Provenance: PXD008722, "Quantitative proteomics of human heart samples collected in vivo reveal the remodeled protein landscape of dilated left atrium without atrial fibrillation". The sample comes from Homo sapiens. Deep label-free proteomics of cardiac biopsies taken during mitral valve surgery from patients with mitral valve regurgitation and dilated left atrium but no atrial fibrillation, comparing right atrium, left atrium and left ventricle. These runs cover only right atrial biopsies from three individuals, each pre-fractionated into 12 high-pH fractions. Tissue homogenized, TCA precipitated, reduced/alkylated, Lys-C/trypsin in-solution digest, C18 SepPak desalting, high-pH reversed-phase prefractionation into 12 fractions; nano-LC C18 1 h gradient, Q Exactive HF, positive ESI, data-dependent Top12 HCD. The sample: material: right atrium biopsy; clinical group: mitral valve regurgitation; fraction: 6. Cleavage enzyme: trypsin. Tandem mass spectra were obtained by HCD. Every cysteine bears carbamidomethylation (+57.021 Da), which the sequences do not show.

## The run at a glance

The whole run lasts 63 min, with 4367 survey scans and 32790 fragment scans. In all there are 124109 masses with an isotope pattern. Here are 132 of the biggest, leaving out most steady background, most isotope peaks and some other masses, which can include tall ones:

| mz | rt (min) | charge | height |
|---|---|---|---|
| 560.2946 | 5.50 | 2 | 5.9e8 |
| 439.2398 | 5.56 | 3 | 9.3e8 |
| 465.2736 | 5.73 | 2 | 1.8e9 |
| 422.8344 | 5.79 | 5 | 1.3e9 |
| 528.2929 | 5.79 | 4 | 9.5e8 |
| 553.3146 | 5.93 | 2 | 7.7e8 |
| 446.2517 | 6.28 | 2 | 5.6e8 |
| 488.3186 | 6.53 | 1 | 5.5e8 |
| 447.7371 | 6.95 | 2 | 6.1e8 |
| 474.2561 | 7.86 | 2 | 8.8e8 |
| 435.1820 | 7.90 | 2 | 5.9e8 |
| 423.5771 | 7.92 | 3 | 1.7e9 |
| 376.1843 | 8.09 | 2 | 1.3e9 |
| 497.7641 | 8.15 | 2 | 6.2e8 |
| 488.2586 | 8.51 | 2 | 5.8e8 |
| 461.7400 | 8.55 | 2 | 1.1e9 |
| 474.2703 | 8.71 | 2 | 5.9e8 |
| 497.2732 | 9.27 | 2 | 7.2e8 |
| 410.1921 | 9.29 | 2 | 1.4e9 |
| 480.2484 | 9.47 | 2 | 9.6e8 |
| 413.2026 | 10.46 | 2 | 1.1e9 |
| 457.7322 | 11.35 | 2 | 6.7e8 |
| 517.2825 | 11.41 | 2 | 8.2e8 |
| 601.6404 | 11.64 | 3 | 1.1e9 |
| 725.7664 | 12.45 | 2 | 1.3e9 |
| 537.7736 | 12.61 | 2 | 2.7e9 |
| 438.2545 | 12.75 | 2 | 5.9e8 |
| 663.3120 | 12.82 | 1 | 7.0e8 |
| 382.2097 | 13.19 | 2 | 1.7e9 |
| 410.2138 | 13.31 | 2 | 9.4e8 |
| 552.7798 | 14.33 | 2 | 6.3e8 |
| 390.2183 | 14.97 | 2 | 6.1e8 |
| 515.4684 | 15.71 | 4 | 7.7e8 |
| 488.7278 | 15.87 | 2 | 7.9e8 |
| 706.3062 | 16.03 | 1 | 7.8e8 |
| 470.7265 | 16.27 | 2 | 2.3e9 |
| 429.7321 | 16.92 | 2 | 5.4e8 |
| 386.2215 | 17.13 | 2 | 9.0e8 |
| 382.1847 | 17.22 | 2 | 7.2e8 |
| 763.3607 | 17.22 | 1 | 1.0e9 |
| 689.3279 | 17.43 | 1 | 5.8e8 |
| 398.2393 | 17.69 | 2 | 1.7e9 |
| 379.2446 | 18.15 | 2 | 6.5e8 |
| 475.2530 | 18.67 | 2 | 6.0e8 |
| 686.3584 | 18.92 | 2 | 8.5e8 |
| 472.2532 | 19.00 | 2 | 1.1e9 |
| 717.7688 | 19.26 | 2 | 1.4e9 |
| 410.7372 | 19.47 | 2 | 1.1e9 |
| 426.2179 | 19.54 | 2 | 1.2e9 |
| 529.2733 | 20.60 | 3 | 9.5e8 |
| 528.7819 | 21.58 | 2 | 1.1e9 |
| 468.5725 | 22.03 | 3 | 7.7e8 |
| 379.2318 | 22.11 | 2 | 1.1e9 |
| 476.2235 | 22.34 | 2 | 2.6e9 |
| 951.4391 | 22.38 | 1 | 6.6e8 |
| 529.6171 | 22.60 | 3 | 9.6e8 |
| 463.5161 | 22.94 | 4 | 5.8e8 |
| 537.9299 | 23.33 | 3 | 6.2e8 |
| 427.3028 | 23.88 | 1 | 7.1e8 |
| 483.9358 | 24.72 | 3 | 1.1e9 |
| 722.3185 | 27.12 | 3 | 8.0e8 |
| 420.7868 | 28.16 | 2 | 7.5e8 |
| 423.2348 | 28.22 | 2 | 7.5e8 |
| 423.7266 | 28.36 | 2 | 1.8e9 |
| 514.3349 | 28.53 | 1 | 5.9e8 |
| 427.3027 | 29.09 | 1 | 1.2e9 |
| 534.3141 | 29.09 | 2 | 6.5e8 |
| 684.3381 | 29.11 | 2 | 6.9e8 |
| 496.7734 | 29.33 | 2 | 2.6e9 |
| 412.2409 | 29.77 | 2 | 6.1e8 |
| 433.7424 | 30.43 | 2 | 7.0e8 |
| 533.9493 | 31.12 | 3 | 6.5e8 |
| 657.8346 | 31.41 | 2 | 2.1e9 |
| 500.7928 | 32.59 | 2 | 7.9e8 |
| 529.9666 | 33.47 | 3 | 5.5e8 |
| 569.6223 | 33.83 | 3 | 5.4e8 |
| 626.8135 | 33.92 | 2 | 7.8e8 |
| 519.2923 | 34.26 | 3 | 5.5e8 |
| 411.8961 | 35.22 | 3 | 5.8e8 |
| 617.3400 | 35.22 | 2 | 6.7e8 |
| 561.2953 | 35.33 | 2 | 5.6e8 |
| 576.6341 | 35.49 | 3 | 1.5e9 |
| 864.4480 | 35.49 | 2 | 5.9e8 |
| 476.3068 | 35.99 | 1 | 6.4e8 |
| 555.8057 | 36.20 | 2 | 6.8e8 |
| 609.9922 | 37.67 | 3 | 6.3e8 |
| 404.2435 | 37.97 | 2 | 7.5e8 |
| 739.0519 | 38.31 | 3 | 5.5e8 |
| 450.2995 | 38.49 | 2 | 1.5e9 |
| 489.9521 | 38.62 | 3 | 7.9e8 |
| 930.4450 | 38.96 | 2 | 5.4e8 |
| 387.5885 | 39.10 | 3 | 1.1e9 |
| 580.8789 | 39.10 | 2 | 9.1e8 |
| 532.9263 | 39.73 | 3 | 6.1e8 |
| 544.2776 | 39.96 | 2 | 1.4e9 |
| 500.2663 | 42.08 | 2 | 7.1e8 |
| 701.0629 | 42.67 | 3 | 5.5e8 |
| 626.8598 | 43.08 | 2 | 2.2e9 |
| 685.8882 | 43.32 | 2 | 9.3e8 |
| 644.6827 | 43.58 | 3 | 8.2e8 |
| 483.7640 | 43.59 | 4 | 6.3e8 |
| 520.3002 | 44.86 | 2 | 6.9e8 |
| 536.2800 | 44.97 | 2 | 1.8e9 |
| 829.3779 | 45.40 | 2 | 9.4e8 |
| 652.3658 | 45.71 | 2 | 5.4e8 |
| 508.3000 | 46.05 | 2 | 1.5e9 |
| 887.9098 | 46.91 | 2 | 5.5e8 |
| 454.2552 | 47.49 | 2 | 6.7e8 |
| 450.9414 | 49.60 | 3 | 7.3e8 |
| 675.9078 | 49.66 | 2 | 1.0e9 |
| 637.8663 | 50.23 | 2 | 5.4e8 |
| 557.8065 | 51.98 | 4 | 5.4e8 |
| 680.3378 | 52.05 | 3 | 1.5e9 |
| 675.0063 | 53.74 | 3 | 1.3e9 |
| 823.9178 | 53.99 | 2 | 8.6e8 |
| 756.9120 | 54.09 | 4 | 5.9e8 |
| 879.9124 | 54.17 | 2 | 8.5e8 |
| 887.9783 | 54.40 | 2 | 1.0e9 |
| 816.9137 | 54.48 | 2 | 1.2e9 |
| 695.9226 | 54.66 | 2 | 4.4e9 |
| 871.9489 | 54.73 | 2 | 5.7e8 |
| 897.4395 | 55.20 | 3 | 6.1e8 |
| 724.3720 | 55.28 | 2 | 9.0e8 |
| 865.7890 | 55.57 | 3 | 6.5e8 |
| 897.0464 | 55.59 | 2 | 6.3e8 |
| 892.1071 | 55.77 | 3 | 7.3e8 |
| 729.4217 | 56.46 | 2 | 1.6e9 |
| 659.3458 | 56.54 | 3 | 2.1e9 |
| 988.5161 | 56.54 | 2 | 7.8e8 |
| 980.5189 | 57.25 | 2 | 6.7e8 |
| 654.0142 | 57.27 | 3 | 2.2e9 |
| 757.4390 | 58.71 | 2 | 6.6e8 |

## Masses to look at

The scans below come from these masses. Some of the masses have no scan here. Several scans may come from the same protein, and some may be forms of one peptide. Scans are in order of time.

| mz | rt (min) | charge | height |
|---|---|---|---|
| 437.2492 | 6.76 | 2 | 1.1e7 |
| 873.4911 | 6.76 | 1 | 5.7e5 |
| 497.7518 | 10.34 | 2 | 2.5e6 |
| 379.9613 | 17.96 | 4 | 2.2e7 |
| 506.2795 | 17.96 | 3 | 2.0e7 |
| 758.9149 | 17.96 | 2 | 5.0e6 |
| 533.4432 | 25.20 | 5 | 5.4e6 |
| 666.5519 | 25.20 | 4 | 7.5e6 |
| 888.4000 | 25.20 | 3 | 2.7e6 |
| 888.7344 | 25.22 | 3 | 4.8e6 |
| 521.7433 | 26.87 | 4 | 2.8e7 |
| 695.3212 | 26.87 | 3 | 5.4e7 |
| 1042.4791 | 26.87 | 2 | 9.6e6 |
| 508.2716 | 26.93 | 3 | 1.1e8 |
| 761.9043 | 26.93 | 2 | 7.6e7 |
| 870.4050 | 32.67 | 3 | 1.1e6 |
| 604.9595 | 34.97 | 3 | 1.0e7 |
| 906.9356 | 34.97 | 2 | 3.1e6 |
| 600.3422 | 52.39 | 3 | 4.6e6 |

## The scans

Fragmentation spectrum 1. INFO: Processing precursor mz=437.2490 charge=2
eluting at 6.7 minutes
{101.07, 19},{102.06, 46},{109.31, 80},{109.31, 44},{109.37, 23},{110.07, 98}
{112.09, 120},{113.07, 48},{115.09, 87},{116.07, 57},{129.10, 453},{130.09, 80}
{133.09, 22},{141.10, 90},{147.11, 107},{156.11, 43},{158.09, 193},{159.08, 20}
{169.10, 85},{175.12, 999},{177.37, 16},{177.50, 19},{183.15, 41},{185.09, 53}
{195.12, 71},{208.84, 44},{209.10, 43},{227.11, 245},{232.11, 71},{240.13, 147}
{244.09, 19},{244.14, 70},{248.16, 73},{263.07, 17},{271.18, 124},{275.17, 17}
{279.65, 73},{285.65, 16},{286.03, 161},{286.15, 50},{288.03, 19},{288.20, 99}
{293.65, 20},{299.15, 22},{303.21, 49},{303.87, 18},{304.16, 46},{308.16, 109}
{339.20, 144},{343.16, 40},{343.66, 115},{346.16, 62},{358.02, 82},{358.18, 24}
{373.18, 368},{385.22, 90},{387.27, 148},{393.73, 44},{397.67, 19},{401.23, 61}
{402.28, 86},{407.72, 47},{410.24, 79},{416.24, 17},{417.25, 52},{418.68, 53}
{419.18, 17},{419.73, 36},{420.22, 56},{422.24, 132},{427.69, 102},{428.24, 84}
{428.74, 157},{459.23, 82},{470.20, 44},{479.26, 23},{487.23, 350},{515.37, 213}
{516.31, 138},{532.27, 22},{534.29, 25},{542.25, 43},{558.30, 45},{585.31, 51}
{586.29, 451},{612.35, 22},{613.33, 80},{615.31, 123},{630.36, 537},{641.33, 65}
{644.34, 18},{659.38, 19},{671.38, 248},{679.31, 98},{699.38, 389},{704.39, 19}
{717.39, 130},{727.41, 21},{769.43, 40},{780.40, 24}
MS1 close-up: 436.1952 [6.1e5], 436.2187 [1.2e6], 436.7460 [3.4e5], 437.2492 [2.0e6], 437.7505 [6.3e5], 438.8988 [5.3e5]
Suggested sequence: SRNEVLR
Assignment confidence: 0.90
Peak annotations: 102.06 (immonium E), 112.09 (immonium R-NH3), 158.09 (y1-NH3), 175.12 (y1), 227.11 (b2-NH3), 244.09 (int NE), 244.14 (b2), 271.18 (y2-NH3), 288.20 (y2), 293.65 (b5^2+), 343.16 (int NEV), 358.18 (b3), 385.22 (y6-NH3^2+), 387.27 (y3), 393.73 (y6^2+), 428.24 (p-H2O^2+), 428.74 (p-NH3^2+), 459.23 (a4), 470.20 (b4-NH3), 487.23 (b4), 516.31 (y4), 558.30 (a5), 586.29 (b5), 612.35 (y5-H2O), 613.33 (y5-NH3), 630.36 (y5), 671.38 (a6), 699.38 (b6), 769.43 (y6-NH3)

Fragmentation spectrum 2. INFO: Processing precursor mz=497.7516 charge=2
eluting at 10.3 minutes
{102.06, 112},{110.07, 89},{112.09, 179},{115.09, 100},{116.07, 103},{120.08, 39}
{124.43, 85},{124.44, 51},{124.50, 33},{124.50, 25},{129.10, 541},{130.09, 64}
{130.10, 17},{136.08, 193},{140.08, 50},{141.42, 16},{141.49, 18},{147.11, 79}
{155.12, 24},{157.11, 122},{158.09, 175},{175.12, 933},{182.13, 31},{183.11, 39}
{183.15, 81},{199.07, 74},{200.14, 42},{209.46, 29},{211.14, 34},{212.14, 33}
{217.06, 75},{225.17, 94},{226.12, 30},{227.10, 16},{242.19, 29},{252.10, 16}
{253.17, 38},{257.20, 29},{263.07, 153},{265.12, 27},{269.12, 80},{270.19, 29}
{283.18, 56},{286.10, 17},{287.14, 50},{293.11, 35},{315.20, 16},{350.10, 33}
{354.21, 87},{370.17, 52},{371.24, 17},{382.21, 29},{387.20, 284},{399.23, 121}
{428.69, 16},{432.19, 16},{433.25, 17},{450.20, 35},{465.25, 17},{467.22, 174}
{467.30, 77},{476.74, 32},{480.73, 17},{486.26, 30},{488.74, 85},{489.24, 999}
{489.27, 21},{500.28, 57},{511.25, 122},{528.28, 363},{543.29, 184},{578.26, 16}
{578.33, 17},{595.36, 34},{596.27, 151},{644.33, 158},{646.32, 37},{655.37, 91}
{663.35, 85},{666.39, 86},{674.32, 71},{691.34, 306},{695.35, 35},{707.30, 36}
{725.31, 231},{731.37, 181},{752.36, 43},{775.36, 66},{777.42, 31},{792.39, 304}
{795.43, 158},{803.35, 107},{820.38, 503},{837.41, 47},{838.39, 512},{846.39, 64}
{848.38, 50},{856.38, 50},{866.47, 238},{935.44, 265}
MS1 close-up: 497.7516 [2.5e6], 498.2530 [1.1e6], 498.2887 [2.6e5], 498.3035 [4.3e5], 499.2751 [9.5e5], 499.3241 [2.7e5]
Suggested sequence: RLEEYER
Assignment confidence: 0.99
Protein: Ras GTPase-activating protein nGAP (RASAL2, Q9UJF2)
Peak annotations: 102.06 (immonium E), 112.09 (immonium R-NH3), 136.08 (immonium Y), 157.11 (y1-H2O), 158.09 (y1-NH3), 175.12 (y1), 253.17 (b2-NH3), 265.12 (int EY-CO), 270.19 (b2), 287.14 (y2-NH3), 293.11 (int EY), 371.24 (a3), 382.21 (b3-NH3), 399.23 (b3), 450.20 (y3-NH3), 467.22 (y3), 488.74 (p-H2O^2+), 489.24 (p-NH3^2+), 500.28 (a4), 511.25 (b4-NH3), 528.28 (b4), 578.26 (y4-H2O), 596.27 (y4), 663.35 (a5), 674.32 (b5-NH3), 691.34 (b5), 707.30 (y5-H2O), 725.31 (y5), 792.39 (a6), 803.35 (b6-NH3), 820.38 (b6), 838.39 (y6)

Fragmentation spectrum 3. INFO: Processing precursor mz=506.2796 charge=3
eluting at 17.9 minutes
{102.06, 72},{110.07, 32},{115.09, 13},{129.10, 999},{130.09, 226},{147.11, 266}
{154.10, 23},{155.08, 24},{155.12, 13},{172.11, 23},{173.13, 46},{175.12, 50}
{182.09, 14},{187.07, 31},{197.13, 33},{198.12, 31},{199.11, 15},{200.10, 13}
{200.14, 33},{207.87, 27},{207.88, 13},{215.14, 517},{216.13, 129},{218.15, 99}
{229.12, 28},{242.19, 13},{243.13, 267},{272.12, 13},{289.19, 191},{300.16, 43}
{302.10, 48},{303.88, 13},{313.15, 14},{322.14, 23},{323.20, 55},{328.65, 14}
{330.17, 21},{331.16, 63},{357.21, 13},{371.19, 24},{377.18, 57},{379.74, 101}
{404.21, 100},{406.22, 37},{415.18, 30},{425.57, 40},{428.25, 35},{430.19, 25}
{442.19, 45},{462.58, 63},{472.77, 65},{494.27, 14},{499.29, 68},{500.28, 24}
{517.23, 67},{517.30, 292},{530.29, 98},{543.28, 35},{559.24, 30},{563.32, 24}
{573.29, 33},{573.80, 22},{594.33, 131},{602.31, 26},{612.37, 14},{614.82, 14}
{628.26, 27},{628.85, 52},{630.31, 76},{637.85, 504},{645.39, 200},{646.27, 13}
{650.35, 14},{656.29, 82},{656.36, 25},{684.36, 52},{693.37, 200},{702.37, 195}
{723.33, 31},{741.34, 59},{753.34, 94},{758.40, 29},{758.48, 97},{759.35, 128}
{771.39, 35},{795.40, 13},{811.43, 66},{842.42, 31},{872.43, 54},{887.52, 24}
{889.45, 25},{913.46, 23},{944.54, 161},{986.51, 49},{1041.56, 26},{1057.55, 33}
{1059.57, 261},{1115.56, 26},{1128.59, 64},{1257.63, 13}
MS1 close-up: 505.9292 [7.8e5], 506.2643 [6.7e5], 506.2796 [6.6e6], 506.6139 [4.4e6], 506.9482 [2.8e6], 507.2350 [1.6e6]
Suggested sequence: LESKDGEIKLDAAK
Assignment confidence: 0.99
Protein: Delta-sarcoglycan (SGCD, Q92629)
Peak annotations: 102.06 (immonium E), 129.10 (y1-H2O), 130.09 (y1-NH3), 147.11 (y1), 187.07 (int GE), 198.12 (int SK-H2O), 200.14 (y2-H2O), 215.14 (a2), 216.13 (int SK), 218.15 (y2), 229.12 (int LD), 242.19 (int IK), 243.13 (b2), 289.19 (y3), 300.16 (int GEI), 302.10 (int DGE), 313.15 (int SKD-H2O), 323.20 (y6^2+), 330.17 (b3), 331.16 (int SKD), 357.21 (int KLD), 371.19 (int LDAA), 379.74 (y7^2+), 404.21 (y4), 415.18 (int DGEI), 425.57 (y12^3+), 428.25 (int GEIK), 430.19 (int KDGE), 472.77 (y9^2+), 499.29 (y5-H2O), 517.30 (y5), 530.29 (y10^2+), 573.29 (b5), 594.33 (y11^2+), 602.31 (a6), 614.82 (b11^2+), 628.85 (y12-H2O^2+), 630.31 (b6), 637.85 (y12^2+), 645.39 (y6), 650.35 (b12^2+), 693.37 (y13-H2O^2+), 702.37 (y13^2+), 741.34 (b7-H2O), 758.48 (y7), 759.35 (b7), 872.43 (b8), 887.52 (y8), 944.54 (y9), 1041.56 (y10-H2O), 1059.57 (y10)

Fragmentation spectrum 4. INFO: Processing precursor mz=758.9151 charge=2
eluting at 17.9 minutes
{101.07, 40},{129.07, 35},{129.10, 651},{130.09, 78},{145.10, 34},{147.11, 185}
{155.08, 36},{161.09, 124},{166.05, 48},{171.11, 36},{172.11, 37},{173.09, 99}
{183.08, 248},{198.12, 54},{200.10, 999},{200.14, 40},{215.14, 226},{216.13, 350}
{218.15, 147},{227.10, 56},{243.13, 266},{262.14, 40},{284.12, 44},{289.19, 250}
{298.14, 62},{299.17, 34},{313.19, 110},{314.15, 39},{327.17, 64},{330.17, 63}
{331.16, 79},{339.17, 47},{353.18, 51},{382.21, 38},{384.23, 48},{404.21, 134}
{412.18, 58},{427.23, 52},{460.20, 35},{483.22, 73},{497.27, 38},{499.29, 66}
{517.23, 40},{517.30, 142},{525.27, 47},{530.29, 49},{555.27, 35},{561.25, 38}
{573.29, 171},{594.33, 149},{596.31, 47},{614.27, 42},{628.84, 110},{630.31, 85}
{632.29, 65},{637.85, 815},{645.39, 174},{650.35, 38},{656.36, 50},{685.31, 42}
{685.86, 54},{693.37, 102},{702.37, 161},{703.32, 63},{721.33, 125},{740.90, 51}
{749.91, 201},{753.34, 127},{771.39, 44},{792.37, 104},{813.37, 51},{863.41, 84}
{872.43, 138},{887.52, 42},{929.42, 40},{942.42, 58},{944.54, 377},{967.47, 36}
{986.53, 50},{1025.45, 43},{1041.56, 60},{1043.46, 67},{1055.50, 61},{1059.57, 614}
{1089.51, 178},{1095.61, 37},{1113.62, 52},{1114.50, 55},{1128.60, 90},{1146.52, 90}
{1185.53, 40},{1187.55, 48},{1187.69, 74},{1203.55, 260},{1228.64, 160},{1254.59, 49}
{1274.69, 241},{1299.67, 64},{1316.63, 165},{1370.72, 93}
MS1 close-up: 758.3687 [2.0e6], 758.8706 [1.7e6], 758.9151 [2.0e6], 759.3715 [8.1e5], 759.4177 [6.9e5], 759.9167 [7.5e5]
Same neutral mass as scan 3, in a different charge state and at about the same time. The peaks in common include that scan's y6, y8, y9, y10, y10^2+, y11^2+, y12^2+ and y13^2+.
Suggested sequence: LESKDGEIKLDAAK
Assignment confidence: 0.99
Protein: Delta-sarcoglycan (SGCD, Q92629)
Peak annotations: 129.10 (y1-H2O), 130.09 (y1-NH3), 147.11 (y1), 198.12 (int SK-H2O), 200.14 (y2-H2O), 215.14 (a2), 216.13 (int SK), 218.15 (y2), 243.13 (b2), 289.19 (y3), 330.17 (b3), 331.16 (int SKD), 404.21 (y4), 460.20 (int ESKD), 499.29 (y5-H2O), 517.30 (y5), 530.29 (y10^2+), 555.27 (b5-H2O), 573.29 (b5), 594.33 (y11^2+), 628.84 (y12-H2O^2+), 630.31 (b6), 637.85 (y12^2+), 645.39 (y6), 650.35 (b12^2+), 685.86 (b13^2+), 693.37 (y13-H2O^2+), 702.37 (y13^2+), 749.91 (p-H2O^2+), 872.43 (b8), 887.52 (y8), 944.54 (y9), 1041.56 (y10-H2O), 1059.57 (y10), 1095.61 (b10-H2O), 1113.62 (b10), 1228.64 (b11), 1274.69 (y12), 1299.67 (b12), 1370.72 (b13)

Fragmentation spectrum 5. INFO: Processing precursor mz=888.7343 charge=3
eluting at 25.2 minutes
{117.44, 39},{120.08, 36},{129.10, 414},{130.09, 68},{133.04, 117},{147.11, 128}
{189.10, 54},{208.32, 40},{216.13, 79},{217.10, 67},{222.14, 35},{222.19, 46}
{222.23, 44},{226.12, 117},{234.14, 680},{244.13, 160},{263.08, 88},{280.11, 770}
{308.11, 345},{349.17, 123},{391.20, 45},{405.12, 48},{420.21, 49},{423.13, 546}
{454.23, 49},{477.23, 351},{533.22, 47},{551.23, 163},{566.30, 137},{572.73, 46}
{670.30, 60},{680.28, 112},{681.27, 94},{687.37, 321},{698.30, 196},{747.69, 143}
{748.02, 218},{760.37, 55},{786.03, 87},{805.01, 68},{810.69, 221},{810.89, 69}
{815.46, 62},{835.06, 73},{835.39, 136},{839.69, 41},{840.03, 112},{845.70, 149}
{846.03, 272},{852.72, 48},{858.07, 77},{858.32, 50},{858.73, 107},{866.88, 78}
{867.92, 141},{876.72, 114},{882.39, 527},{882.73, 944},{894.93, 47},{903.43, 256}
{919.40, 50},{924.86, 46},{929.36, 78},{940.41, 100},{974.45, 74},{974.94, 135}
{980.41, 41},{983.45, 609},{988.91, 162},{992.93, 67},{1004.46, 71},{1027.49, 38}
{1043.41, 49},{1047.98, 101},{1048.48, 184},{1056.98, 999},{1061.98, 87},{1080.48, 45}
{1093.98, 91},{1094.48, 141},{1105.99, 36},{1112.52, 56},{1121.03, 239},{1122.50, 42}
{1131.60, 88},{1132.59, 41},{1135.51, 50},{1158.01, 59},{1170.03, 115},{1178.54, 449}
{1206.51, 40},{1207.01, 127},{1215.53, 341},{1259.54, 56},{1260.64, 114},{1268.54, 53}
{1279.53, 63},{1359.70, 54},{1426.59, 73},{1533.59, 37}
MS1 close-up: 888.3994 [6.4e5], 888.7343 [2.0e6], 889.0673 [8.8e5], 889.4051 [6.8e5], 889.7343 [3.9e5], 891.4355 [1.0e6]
Suggested sequence: CFDKFCANTCVECRKPIGADSK selected as M+1
Assignment confidence: 0.99
Protein: Isoform 5 of Four and a half LIM domains protein 1 (FHL1, Q13642-5) (or a close relative)
Peak annotations: 120.08 (immonium F), 129.10 (y1-H2O), 130.09 (y1-NH3), 133.04 (a1), 147.11 (y1), 216.13 (y2-H2O), 234.14 (y2), 244.13 (int DK), 280.11 (a2), 308.11 (b2), 349.17 (y3), 391.20 (int FDK), 405.12 (b3-H2O), 420.21 (y4), 423.13 (b3), 454.23 (int PIGAD), 477.23 (y5), 533.22 (b4-H2O), 551.23 (b4), 566.30 (y10^2+), 572.73 (b9^2+), 670.30 (a5), 680.28 (b5-H2O), 681.27 (b5-NH3), 687.37 (y7), 698.30 (b5), 747.69 (y19^3+), 748.02 (y19^3+ M+1), 760.37 (y13^2+), 786.03 (y20^3+), 810.89 (y14^2+), 815.46 (y8), 835.06 (y21^3+), 835.39 (y21^3+ M+1), 858.32 (b6), 867.92 (y15^2+), 882.39 (p-H2O^3+), 882.73 (p-NH3^3+), 894.93 (y16-NH3^2+), 903.43 (y16^2+), 924.86 (b14^2+), 929.36 (b7), 974.45 (y17-H2O^2+), 974.94 (y17-NH3^2+), 980.41 (b15-NH3^2+), 983.45 (y17^2+), 988.91 (b15^2+), 1043.41 (b8), 1047.98 (y18-H2O^2+), 1048.48 (y18-NH3^2+), 1056.98 (y18^2+), 1093.98 (b17^2+), 1094.48 (b17^2+ M+1), 1112.52 (y19-NH3^2+), 1121.03 (y19^2+), 1122.50 (b18^2+), 1131.60 (y10), 1158.01 (b19^2+), 1170.03 (y20-NH3^2+), 1178.54 (y20^2+), 1206.51 (b20-H2O^2+), 1207.01 (b20-NH3^2+), 1215.53 (b20^2+), 1260.64 (y11), 1359.70 (y12)

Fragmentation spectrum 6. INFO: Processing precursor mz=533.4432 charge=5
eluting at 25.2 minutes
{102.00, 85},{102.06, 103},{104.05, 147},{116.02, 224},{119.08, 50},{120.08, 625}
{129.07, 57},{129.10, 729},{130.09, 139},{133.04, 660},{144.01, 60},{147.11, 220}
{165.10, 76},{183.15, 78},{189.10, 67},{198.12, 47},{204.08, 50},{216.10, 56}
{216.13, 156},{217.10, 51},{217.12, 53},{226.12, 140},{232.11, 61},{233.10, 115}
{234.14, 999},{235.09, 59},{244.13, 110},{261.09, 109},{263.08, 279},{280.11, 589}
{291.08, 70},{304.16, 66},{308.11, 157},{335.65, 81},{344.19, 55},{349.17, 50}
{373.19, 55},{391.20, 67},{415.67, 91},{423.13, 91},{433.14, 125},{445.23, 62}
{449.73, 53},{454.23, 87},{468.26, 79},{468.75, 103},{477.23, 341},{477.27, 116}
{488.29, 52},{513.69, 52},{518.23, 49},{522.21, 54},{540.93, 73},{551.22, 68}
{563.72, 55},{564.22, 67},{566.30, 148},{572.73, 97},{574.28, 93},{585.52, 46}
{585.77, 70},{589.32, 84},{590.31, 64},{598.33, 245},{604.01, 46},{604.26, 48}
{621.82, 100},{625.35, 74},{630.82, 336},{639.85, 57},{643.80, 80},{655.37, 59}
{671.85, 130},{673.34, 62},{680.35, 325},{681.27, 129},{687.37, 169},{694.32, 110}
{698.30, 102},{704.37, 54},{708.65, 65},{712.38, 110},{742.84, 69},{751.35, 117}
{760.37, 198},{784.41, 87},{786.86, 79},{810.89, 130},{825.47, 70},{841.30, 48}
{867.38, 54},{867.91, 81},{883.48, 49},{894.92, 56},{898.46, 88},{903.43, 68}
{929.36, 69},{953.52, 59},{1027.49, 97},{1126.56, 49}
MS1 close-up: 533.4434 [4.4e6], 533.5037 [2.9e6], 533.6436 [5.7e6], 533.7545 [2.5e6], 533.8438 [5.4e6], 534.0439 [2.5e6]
Suggested sequence: CFDKFCANTCVECRKPIGADSK
Assignment confidence: 0.99
Protein: Isoform 5 of Four and a half LIM domains protein 1 (FHL1, Q13642-5) (or a close relative)
Peak annotations: 102.06 (immonium E), 120.08 (immonium F), 129.07 (int GA), 129.10 (y1-H2O), 130.09 (y1-NH3), 133.04 (a1), 147.11 (y1), 216.10 (int NT), 216.13 (y2-H2O), 217.12 (y2-NH3), 234.14 (y2), 244.13 (int DK), 280.11 (a2), 308.11 (b2), 344.19 (y7^2+), 349.17 (y3), 391.20 (int FDK), 423.13 (b3), 445.23 (int CRK), 454.23 (int PIGAD), 477.23 (y5), 513.69 (b8-NH3^2+), 522.21 (b8^2+), 540.93 (y14^3+), 551.22 (b4), 563.72 (b9-H2O^2+), 564.22 (b9-NH3^2+), 566.30 (y10^2+), 572.73 (b9^2+), 574.28 (int ECRK), 590.31 (y6), 621.82 (y11-H2O^2+), 630.82 (y11^2+), 671.85 (y12-NH3^2+), 680.35 (y12^2+), 681.27 (b5-NH3), 687.37 (y7), 698.30 (b5), 760.37 (y13^2+), 810.89 (y14^2+), 841.30 (b6-NH3), 867.91 (y15^2+), 894.92 (y16-NH3^2+), 903.43 (y16^2+), 929.36 (b7)

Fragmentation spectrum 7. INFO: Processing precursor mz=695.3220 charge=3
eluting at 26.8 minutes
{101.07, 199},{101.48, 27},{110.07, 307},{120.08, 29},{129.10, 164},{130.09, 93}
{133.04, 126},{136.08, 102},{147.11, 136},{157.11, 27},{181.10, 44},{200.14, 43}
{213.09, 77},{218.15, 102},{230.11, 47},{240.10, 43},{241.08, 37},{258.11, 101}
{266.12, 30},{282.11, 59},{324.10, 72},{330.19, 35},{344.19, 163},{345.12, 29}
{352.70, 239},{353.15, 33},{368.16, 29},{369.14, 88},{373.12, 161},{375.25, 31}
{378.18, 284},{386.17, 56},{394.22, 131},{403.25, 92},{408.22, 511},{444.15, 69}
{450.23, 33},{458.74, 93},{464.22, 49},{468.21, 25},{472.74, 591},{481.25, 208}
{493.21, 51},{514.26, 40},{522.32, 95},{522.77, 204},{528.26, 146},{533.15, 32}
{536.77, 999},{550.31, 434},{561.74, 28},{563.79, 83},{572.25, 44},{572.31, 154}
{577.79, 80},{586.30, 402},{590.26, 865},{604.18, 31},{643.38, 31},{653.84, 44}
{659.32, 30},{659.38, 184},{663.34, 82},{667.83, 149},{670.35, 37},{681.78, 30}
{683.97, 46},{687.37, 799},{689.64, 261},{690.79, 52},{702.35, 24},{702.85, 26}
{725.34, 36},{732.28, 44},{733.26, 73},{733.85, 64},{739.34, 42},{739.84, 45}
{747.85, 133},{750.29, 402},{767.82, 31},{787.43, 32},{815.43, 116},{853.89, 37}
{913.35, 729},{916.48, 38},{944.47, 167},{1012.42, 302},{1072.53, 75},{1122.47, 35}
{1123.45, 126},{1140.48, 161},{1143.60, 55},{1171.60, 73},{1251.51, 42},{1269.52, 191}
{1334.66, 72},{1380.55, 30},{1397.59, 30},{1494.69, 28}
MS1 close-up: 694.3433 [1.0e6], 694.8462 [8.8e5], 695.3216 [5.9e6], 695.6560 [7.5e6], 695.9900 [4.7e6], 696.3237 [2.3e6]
Suggested sequence: RFVFHQEQVYCPDCAK
Assignment confidence: 0.99
Protein: Isoform 5 of Four and a half LIM domains protein 1 (FHL1, Q13642-5) (or a close relative)
Peak annotations: 101.07 (immonium Q), 110.07 (immonium H), 120.08 (immonium F), 129.10 (y1-H2O), 130.09 (y1-NH3), 133.04 (immonium C(cam)), 136.08 (immonium Y), 147.11 (y1), 200.14 (y2-H2O), 213.09 (int PD), 218.15 (y2), 230.11 (int QE-CO), 240.10 (int QE-H2O), 258.11 (int QE), 266.12 (int HQ), 324.10 (int YC), 344.19 (b5^2+), 368.16 (int QEQ-H2O), 373.12 (int CPD), 375.25 (a3), 378.18 (y3), 386.17 (int QEQ), 403.25 (b3), 408.22 (b6^2+), 444.15 (int PDCA), 464.22 (b7-NH3^2+), 472.74 (b7^2+), 493.21 (y4), 522.32 (a4), 528.26 (b8-NH3^2+), 533.15 (int CPDC), 536.77 (b8^2+), 550.31 (b4), 561.74 (y9-H2O^2+), 572.25 (y5-H2O), 577.79 (b9-NH3^2+), 586.30 (b9^2+), 590.26 (y5), 659.32 (b10-NH3^2+), 659.38 (a5), 667.83 (b10^2+), 670.35 (b5-NH3), 687.37 (b5), 689.64 (p-NH3^3+), 732.28 (y6-H2O), 733.26 (y6-NH3), 739.34 (b11-NH3^2+), 739.84 (b11-NH3^2+ M+1), 747.85 (b11^2+), 750.29 (y6), 767.82 (y12^2+), 787.43 (a6), 815.43 (b6), 853.89 (b13^2+), 913.35 (y7), 916.48 (a7), 944.47 (b7), 1012.42 (y8), 1072.53 (b8), 1122.47 (y9-H2O), 1123.45 (y9-NH3), 1140.48 (y9), 1143.60 (a9), 1171.60 (b9), 1251.51 (y10-H2O), 1269.52 (y10), 1334.66 (b10), 1380.55 (y11-NH3), 1397.59 (y11), 1494.69 (b11)

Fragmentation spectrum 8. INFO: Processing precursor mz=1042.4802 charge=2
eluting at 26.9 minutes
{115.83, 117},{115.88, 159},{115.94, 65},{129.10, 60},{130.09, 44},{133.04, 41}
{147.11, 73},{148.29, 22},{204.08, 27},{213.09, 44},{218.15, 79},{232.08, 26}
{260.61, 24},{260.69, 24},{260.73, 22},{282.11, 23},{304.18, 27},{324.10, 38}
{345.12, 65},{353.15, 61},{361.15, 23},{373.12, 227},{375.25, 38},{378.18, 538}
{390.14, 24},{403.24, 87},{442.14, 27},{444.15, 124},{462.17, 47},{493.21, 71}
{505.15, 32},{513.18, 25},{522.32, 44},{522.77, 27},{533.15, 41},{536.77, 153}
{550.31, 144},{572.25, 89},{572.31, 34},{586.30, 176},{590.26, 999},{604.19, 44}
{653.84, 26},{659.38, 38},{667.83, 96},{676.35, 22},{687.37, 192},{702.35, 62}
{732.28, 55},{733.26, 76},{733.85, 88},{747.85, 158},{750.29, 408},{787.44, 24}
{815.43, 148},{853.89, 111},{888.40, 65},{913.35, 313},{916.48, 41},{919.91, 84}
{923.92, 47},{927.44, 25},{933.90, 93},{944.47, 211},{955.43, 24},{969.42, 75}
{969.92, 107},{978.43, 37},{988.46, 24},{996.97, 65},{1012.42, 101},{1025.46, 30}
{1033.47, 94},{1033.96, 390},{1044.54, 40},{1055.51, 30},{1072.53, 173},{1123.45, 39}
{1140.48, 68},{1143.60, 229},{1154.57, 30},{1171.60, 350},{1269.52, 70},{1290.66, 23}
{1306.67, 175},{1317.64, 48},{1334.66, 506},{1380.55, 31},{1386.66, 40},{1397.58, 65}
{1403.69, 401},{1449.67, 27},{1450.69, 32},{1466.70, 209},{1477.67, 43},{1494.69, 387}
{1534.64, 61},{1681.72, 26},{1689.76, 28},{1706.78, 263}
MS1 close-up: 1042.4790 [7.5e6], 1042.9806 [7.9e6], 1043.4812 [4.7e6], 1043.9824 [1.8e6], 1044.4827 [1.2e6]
The same neutral mass as scan 7, at another charge and at about the same time. Shared peaks include that scan's y4, y5, y6, y7, y8, y9, y10 and y11.
Suggested sequence: RFVFHQEQVYCPDCAK
Assignment confidence: 0.99
Protein: Isoform 5 of Four and a half LIM domains protein 1 (FHL1, Q13642-5) (or a close relative)
Peak annotations: 129.10 (y1-H2O), 130.09 (y1-NH3), 133.04 (immonium C(cam)), 147.11 (y1), 204.08 (int CA-CO), 213.09 (int PD), 218.15 (y2), 232.08 (int CA), 304.18 (b2), 324.10 (int YC), 361.15 (y3-NH3), 373.12 (int CPD), 375.25 (a3), 378.18 (y3), 403.24 (b3), 444.15 (int PDCA), 493.21 (y4), 522.32 (a4), 533.15 (int CPDC), 536.77 (b8^2+), 550.31 (b4), 572.25 (y5-H2O), 586.30 (b9^2+), 590.26 (y5), 659.38 (a5), 667.83 (b10^2+), 687.37 (b5), 732.28 (y6-H2O), 733.26 (y6-NH3), 747.85 (b11^2+), 750.29 (y6), 787.44 (a6), 815.43 (b6), 853.89 (b13^2+), 913.35 (y7), 916.48 (a7), 927.44 (b7-NH3), 933.90 (b14^2+), 944.47 (b7), 955.43 (y15-H2O^2+), 969.42 (b15^2+), 969.92 (b15^2+ M+1), 1012.42 (y8), 1033.47 (p-H2O^2+), 1033.96 (p-NH3^2+), 1044.54 (a8), 1055.51 (b8-NH3), 1072.53 (b8), 1123.45 (y9-NH3), 1140.48 (y9), 1143.60 (a9), 1154.57 (b9-NH3), 1171.60 (b9), 1269.52 (y10), 1306.67 (a10), 1317.64 (b10-NH3), 1334.66 (b10), 1380.55 (y11-NH3), 1397.58 (y11), 1466.70 (a11), 1477.67 (b11-NH3), 1494.69 (b11), 1534.64 (y12), 1706.78 (b13)

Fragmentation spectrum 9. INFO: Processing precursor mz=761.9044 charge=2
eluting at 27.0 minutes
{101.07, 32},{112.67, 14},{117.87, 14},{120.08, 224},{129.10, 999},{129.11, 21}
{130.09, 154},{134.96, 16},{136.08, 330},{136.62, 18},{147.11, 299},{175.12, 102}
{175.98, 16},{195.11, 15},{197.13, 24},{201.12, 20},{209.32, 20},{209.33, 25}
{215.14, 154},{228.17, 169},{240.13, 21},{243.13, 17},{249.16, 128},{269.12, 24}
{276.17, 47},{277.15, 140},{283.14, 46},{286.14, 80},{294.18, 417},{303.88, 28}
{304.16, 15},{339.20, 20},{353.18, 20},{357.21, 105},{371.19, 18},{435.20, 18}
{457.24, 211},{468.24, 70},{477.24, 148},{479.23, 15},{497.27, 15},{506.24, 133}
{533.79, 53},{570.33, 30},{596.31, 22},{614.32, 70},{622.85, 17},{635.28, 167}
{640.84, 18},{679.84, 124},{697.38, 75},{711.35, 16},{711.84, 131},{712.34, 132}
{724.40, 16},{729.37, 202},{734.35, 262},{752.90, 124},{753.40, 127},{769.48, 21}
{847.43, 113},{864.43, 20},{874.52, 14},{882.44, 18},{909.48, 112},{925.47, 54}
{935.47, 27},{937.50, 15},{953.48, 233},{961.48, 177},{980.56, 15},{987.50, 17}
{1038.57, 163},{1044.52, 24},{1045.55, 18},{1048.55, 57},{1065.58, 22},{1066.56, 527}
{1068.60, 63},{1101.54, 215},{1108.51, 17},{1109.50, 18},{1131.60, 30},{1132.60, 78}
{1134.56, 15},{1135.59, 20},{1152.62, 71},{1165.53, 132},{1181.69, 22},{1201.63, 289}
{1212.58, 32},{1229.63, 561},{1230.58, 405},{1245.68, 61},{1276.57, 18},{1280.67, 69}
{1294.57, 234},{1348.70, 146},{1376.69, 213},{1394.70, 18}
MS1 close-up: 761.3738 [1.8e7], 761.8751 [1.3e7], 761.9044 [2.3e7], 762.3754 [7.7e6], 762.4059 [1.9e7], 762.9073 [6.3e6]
Suggested sequence: EIQSRPGNALYFK
Assignment confidence: 0.99
Protein: Delta-sarcoglycan (SGCD, Q92629)
Peak annotations: 101.07 (immonium Q), 120.08 (immonium F), 129.10 (y1-H2O), 130.09 (y1-NH3), 136.08 (immonium Y), 147.11 (y1), 215.14 (a2), 243.13 (b2), 269.12 (int PGN), 276.17 (y2-H2O), 277.15 (y2-NH3), 294.18 (y2), 353.18 (b3-H2O), 371.19 (b3), 457.24 (y3), 468.24 (b9-H2O^2+), 477.24 (b9^2+), 533.79 (b10^2+), 570.33 (y4), 596.31 (b5-H2O), 614.32 (b5), 640.84 (y11^2+), 697.38 (y12^2+), 752.90 (p-H2O^2+), 753.40 (p-H2O^2+ M+1), 864.43 (b8-H2O), 882.44 (b8), 909.48 (y8), 935.47 (b9-H2O), 953.48 (b9), 1038.57 (a10), 1048.55 (b10-H2O), 1065.58 (y9), 1066.56 (b10), 1135.59 (y10-NH3), 1152.62 (y10), 1201.63 (a11), 1229.63 (b11), 1280.67 (y11), 1348.70 (a12), 1376.69 (b12)

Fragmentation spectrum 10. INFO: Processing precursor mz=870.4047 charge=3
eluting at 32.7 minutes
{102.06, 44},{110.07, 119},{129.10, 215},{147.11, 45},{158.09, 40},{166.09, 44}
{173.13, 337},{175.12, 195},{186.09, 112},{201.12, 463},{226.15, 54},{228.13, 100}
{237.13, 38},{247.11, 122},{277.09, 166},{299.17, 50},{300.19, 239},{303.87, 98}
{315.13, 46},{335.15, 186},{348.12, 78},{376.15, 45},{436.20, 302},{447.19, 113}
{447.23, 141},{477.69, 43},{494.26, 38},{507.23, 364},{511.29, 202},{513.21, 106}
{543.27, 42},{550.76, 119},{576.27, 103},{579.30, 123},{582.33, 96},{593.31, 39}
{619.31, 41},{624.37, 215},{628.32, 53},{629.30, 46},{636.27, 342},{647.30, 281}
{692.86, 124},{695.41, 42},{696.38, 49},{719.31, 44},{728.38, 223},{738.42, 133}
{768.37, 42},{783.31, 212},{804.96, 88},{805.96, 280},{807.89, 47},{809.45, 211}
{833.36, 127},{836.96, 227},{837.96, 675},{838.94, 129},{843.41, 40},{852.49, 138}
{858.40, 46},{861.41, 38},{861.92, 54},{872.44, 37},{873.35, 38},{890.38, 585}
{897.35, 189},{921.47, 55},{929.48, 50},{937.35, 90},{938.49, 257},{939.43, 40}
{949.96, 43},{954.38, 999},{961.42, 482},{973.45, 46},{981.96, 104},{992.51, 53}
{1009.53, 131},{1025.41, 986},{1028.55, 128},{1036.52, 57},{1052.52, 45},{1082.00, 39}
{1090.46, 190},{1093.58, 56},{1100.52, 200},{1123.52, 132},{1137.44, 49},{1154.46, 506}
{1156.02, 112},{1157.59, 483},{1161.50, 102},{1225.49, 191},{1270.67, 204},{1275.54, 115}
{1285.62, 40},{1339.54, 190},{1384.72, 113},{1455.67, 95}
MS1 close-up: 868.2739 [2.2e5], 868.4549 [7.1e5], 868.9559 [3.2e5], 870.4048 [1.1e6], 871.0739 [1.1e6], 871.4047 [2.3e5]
Suggested sequence: SLVM[Oxidation]EAPKGVEINAEAGNM[Oxidation]EATCR
Assignment confidence: 0.99
Protein: Delta-sarcoglycan (SGCD, Q92629)
Peak annotations: 102.06 (immonium E), 158.09 (y1-NH3), 173.13 (a2), 175.12 (y1), 186.09 (int NA), 201.12 (b2), 226.15 (int PK), 228.13 (int IN), 247.11 (int VM[Oxidation]), 277.09 (int M[Oxidation]E), 299.17 (int INA), 300.19 (b3), 315.13 (int NAE), 335.15 (y2), 348.12 (int M[Oxidation]EA), 376.15 (int VM[Oxidation]E), 436.20 (y3), 447.19 (int VM[Oxidation]EA), 447.23 (b4), 477.69 (y8^2+), 507.23 (y4), 511.29 (int PKGVE), 513.21 (y9^2+), 576.27 (b5), 579.30 (b11^2+), 619.31 (a6), 624.37 (int PKGVEI), 629.30 (b6-H2O), 636.27 (y5), 647.30 (b6), 692.86 (b13^2+), 719.31 (y6-CH4SO), 728.38 (b14^2+), 783.31 (y6), 833.36 (y7-CH4SO), 890.38 (y8-CH4SO), 897.35 (y7), 929.48 (b9), 937.35 (y8-NH3), 949.96 (y18-CH4SO^2+), 954.38 (y8), 961.42 (y9-CH4SO), 973.45 (y18-NH3^2+), 981.96 (y18^2+), 1025.41 (y9), 1028.55 (b10), 1082.00 (y20^2+), 1090.46 (y10-CH4SO), 1093.58 (b11-CH4SO), 1137.44 (y10-NH3), 1154.46 (y10), 1157.59 (b11), 1161.50 (y11-CH4SO), 1225.49 (y11), 1270.67 (b12), 1275.54 (y12-CH4SO), 1339.54 (y12), 1384.72 (b13)

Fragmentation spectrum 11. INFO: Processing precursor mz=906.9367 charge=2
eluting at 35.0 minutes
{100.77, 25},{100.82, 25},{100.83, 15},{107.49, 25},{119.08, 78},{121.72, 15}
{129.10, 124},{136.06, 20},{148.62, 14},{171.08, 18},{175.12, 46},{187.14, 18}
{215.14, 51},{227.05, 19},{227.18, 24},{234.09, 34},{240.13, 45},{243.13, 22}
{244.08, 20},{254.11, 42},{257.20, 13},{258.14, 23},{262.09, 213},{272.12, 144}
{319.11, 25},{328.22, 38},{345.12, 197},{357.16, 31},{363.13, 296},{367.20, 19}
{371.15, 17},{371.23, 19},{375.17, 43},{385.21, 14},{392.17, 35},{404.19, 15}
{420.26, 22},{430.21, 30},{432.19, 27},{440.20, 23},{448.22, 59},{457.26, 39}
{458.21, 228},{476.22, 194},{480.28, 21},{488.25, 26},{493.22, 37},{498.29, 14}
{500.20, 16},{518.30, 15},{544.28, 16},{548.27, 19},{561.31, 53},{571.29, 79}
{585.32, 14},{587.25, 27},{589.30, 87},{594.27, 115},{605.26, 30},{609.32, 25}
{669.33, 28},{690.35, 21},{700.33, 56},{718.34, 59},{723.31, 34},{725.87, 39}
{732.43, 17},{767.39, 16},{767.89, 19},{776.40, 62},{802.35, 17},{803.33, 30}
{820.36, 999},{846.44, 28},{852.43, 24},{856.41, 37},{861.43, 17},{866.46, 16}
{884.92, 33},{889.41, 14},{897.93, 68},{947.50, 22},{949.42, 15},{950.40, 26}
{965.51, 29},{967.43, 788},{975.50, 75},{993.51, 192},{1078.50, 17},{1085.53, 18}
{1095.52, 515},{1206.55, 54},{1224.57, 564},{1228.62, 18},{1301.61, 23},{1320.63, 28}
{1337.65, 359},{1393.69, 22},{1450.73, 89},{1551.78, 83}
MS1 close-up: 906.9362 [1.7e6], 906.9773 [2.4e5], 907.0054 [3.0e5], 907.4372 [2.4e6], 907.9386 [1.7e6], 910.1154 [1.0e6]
Suggested sequence: TCTLLEKFPETTGCR
Assignment confidence: 0.99
Protein: Aspartyl/asparaginyl beta-hydroxylase (ASPH, Q12797)
Peak annotations: 175.12 (y1), 187.14 (int TL-CO), 215.14 (int TL), 227.18 (int LL), 234.09 (a2), 240.13 (int EK-H2O), 243.13 (int LE), 244.08 (b2-H2O), 258.14 (int EK), 262.09 (b2), 319.11 (int TGC), 328.22 (int TLL), 345.12 (b3-H2O), 357.16 (int CTL-H2O), 363.13 (b3), 371.23 (int LEK), 375.17 (int CTL), 392.17 (y3), 448.22 (a4), 457.26 (int TLLE), 458.21 (b4-H2O), 476.22 (b4), 488.25 (b8-H2O^2+), 493.22 (y4), 518.30 (int LEKF), 548.27 (y9^2+), 561.31 (a5), 571.29 (b5-H2O), 589.30 (b5), 594.27 (y5), 669.33 (y11^2+), 690.35 (a6), 700.33 (b6-H2O), 718.34 (b6), 723.31 (y6), 725.87 (y12^2+), 767.39 (y13-H2O^2+), 767.89 (y13-H2O^2+ M+1), 776.40 (y13^2+), 802.35 (y7-H2O), 803.33 (y7-NH3), 820.36 (y7), 846.44 (b7), 856.41 (y14^2+), 897.93 (p-H2O^2+), 949.42 (y8-H2O), 950.40 (y8-NH3), 965.51 (a8), 967.43 (y8), 975.50 (b8-H2O), 993.51 (b8), 1078.50 (y9-NH3), 1095.52 (y9), 1206.55 (y10-H2O), 1224.57 (y10), 1337.65 (y11), 1450.73 (y12), 1551.78 (y13)

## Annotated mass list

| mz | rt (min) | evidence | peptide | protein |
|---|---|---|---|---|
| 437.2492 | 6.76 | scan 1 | SRNEVLR | - |
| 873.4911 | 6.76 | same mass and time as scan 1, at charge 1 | SRNEVLR | - |
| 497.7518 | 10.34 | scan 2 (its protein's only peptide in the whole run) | RLEEYER | RASAL2 (rests on one peptide) |
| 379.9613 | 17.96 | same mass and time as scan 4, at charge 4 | LESKDGEIKLDAAK | SGCD |
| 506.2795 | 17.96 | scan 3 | LESKDGEIKLDAAK | SGCD |
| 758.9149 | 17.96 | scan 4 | LESKDGEIKLDAAK | SGCD |
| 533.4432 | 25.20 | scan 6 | CFDKFCANTCVECRKPIGADSK | FHL1 (or a close relative) |
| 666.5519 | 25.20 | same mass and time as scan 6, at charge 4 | CFDKFCANTCVECRKPIGADSK | FHL1 (or a close relative) |
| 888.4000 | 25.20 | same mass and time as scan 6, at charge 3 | CFDKFCANTCVECRKPIGADSK | FHL1 (or a close relative) |
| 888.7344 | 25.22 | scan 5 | CFDKFCANTCVECRKPIGADSK selected as M+1 | FHL1 (or a close relative) |
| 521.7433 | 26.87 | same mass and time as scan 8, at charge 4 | RFVFHQEQVYCPDCAK | FHL1 (or a close relative) |
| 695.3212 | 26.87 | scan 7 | RFVFHQEQVYCPDCAK | FHL1 (or a close relative) |
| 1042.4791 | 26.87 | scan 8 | RFVFHQEQVYCPDCAK | FHL1 (or a close relative) |
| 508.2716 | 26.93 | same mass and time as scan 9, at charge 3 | EIQSRPGNALYFK | SGCD |
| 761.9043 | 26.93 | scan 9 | EIQSRPGNALYFK | SGCD |
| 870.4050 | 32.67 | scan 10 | SLVM[Oxidation]EAPKGVEINAEAGNM[Oxidation]EATCR | SGCD |
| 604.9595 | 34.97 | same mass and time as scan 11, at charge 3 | TCTLLEKFPETTGCR | ASPH |
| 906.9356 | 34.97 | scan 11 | TCTLLEKFPETTGCR | ASPH |
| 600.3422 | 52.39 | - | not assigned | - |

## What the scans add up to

- Scans 3, 4, 9 and 10: 3 peptides of Delta-sarcoglycan (SGCD, Q92629). These scans cover residues 92-104, 198-221 and 226-239 of its 289 residues.
- Scans 5, 6, 7 and 8: 2 peptides of Isoform 5 of Four and a half LIM domains protein 1 (FHL1, Q13642-5). These scans cover residues 47-68 and 279-294 of its 296 residues. Each could also come from a close relative.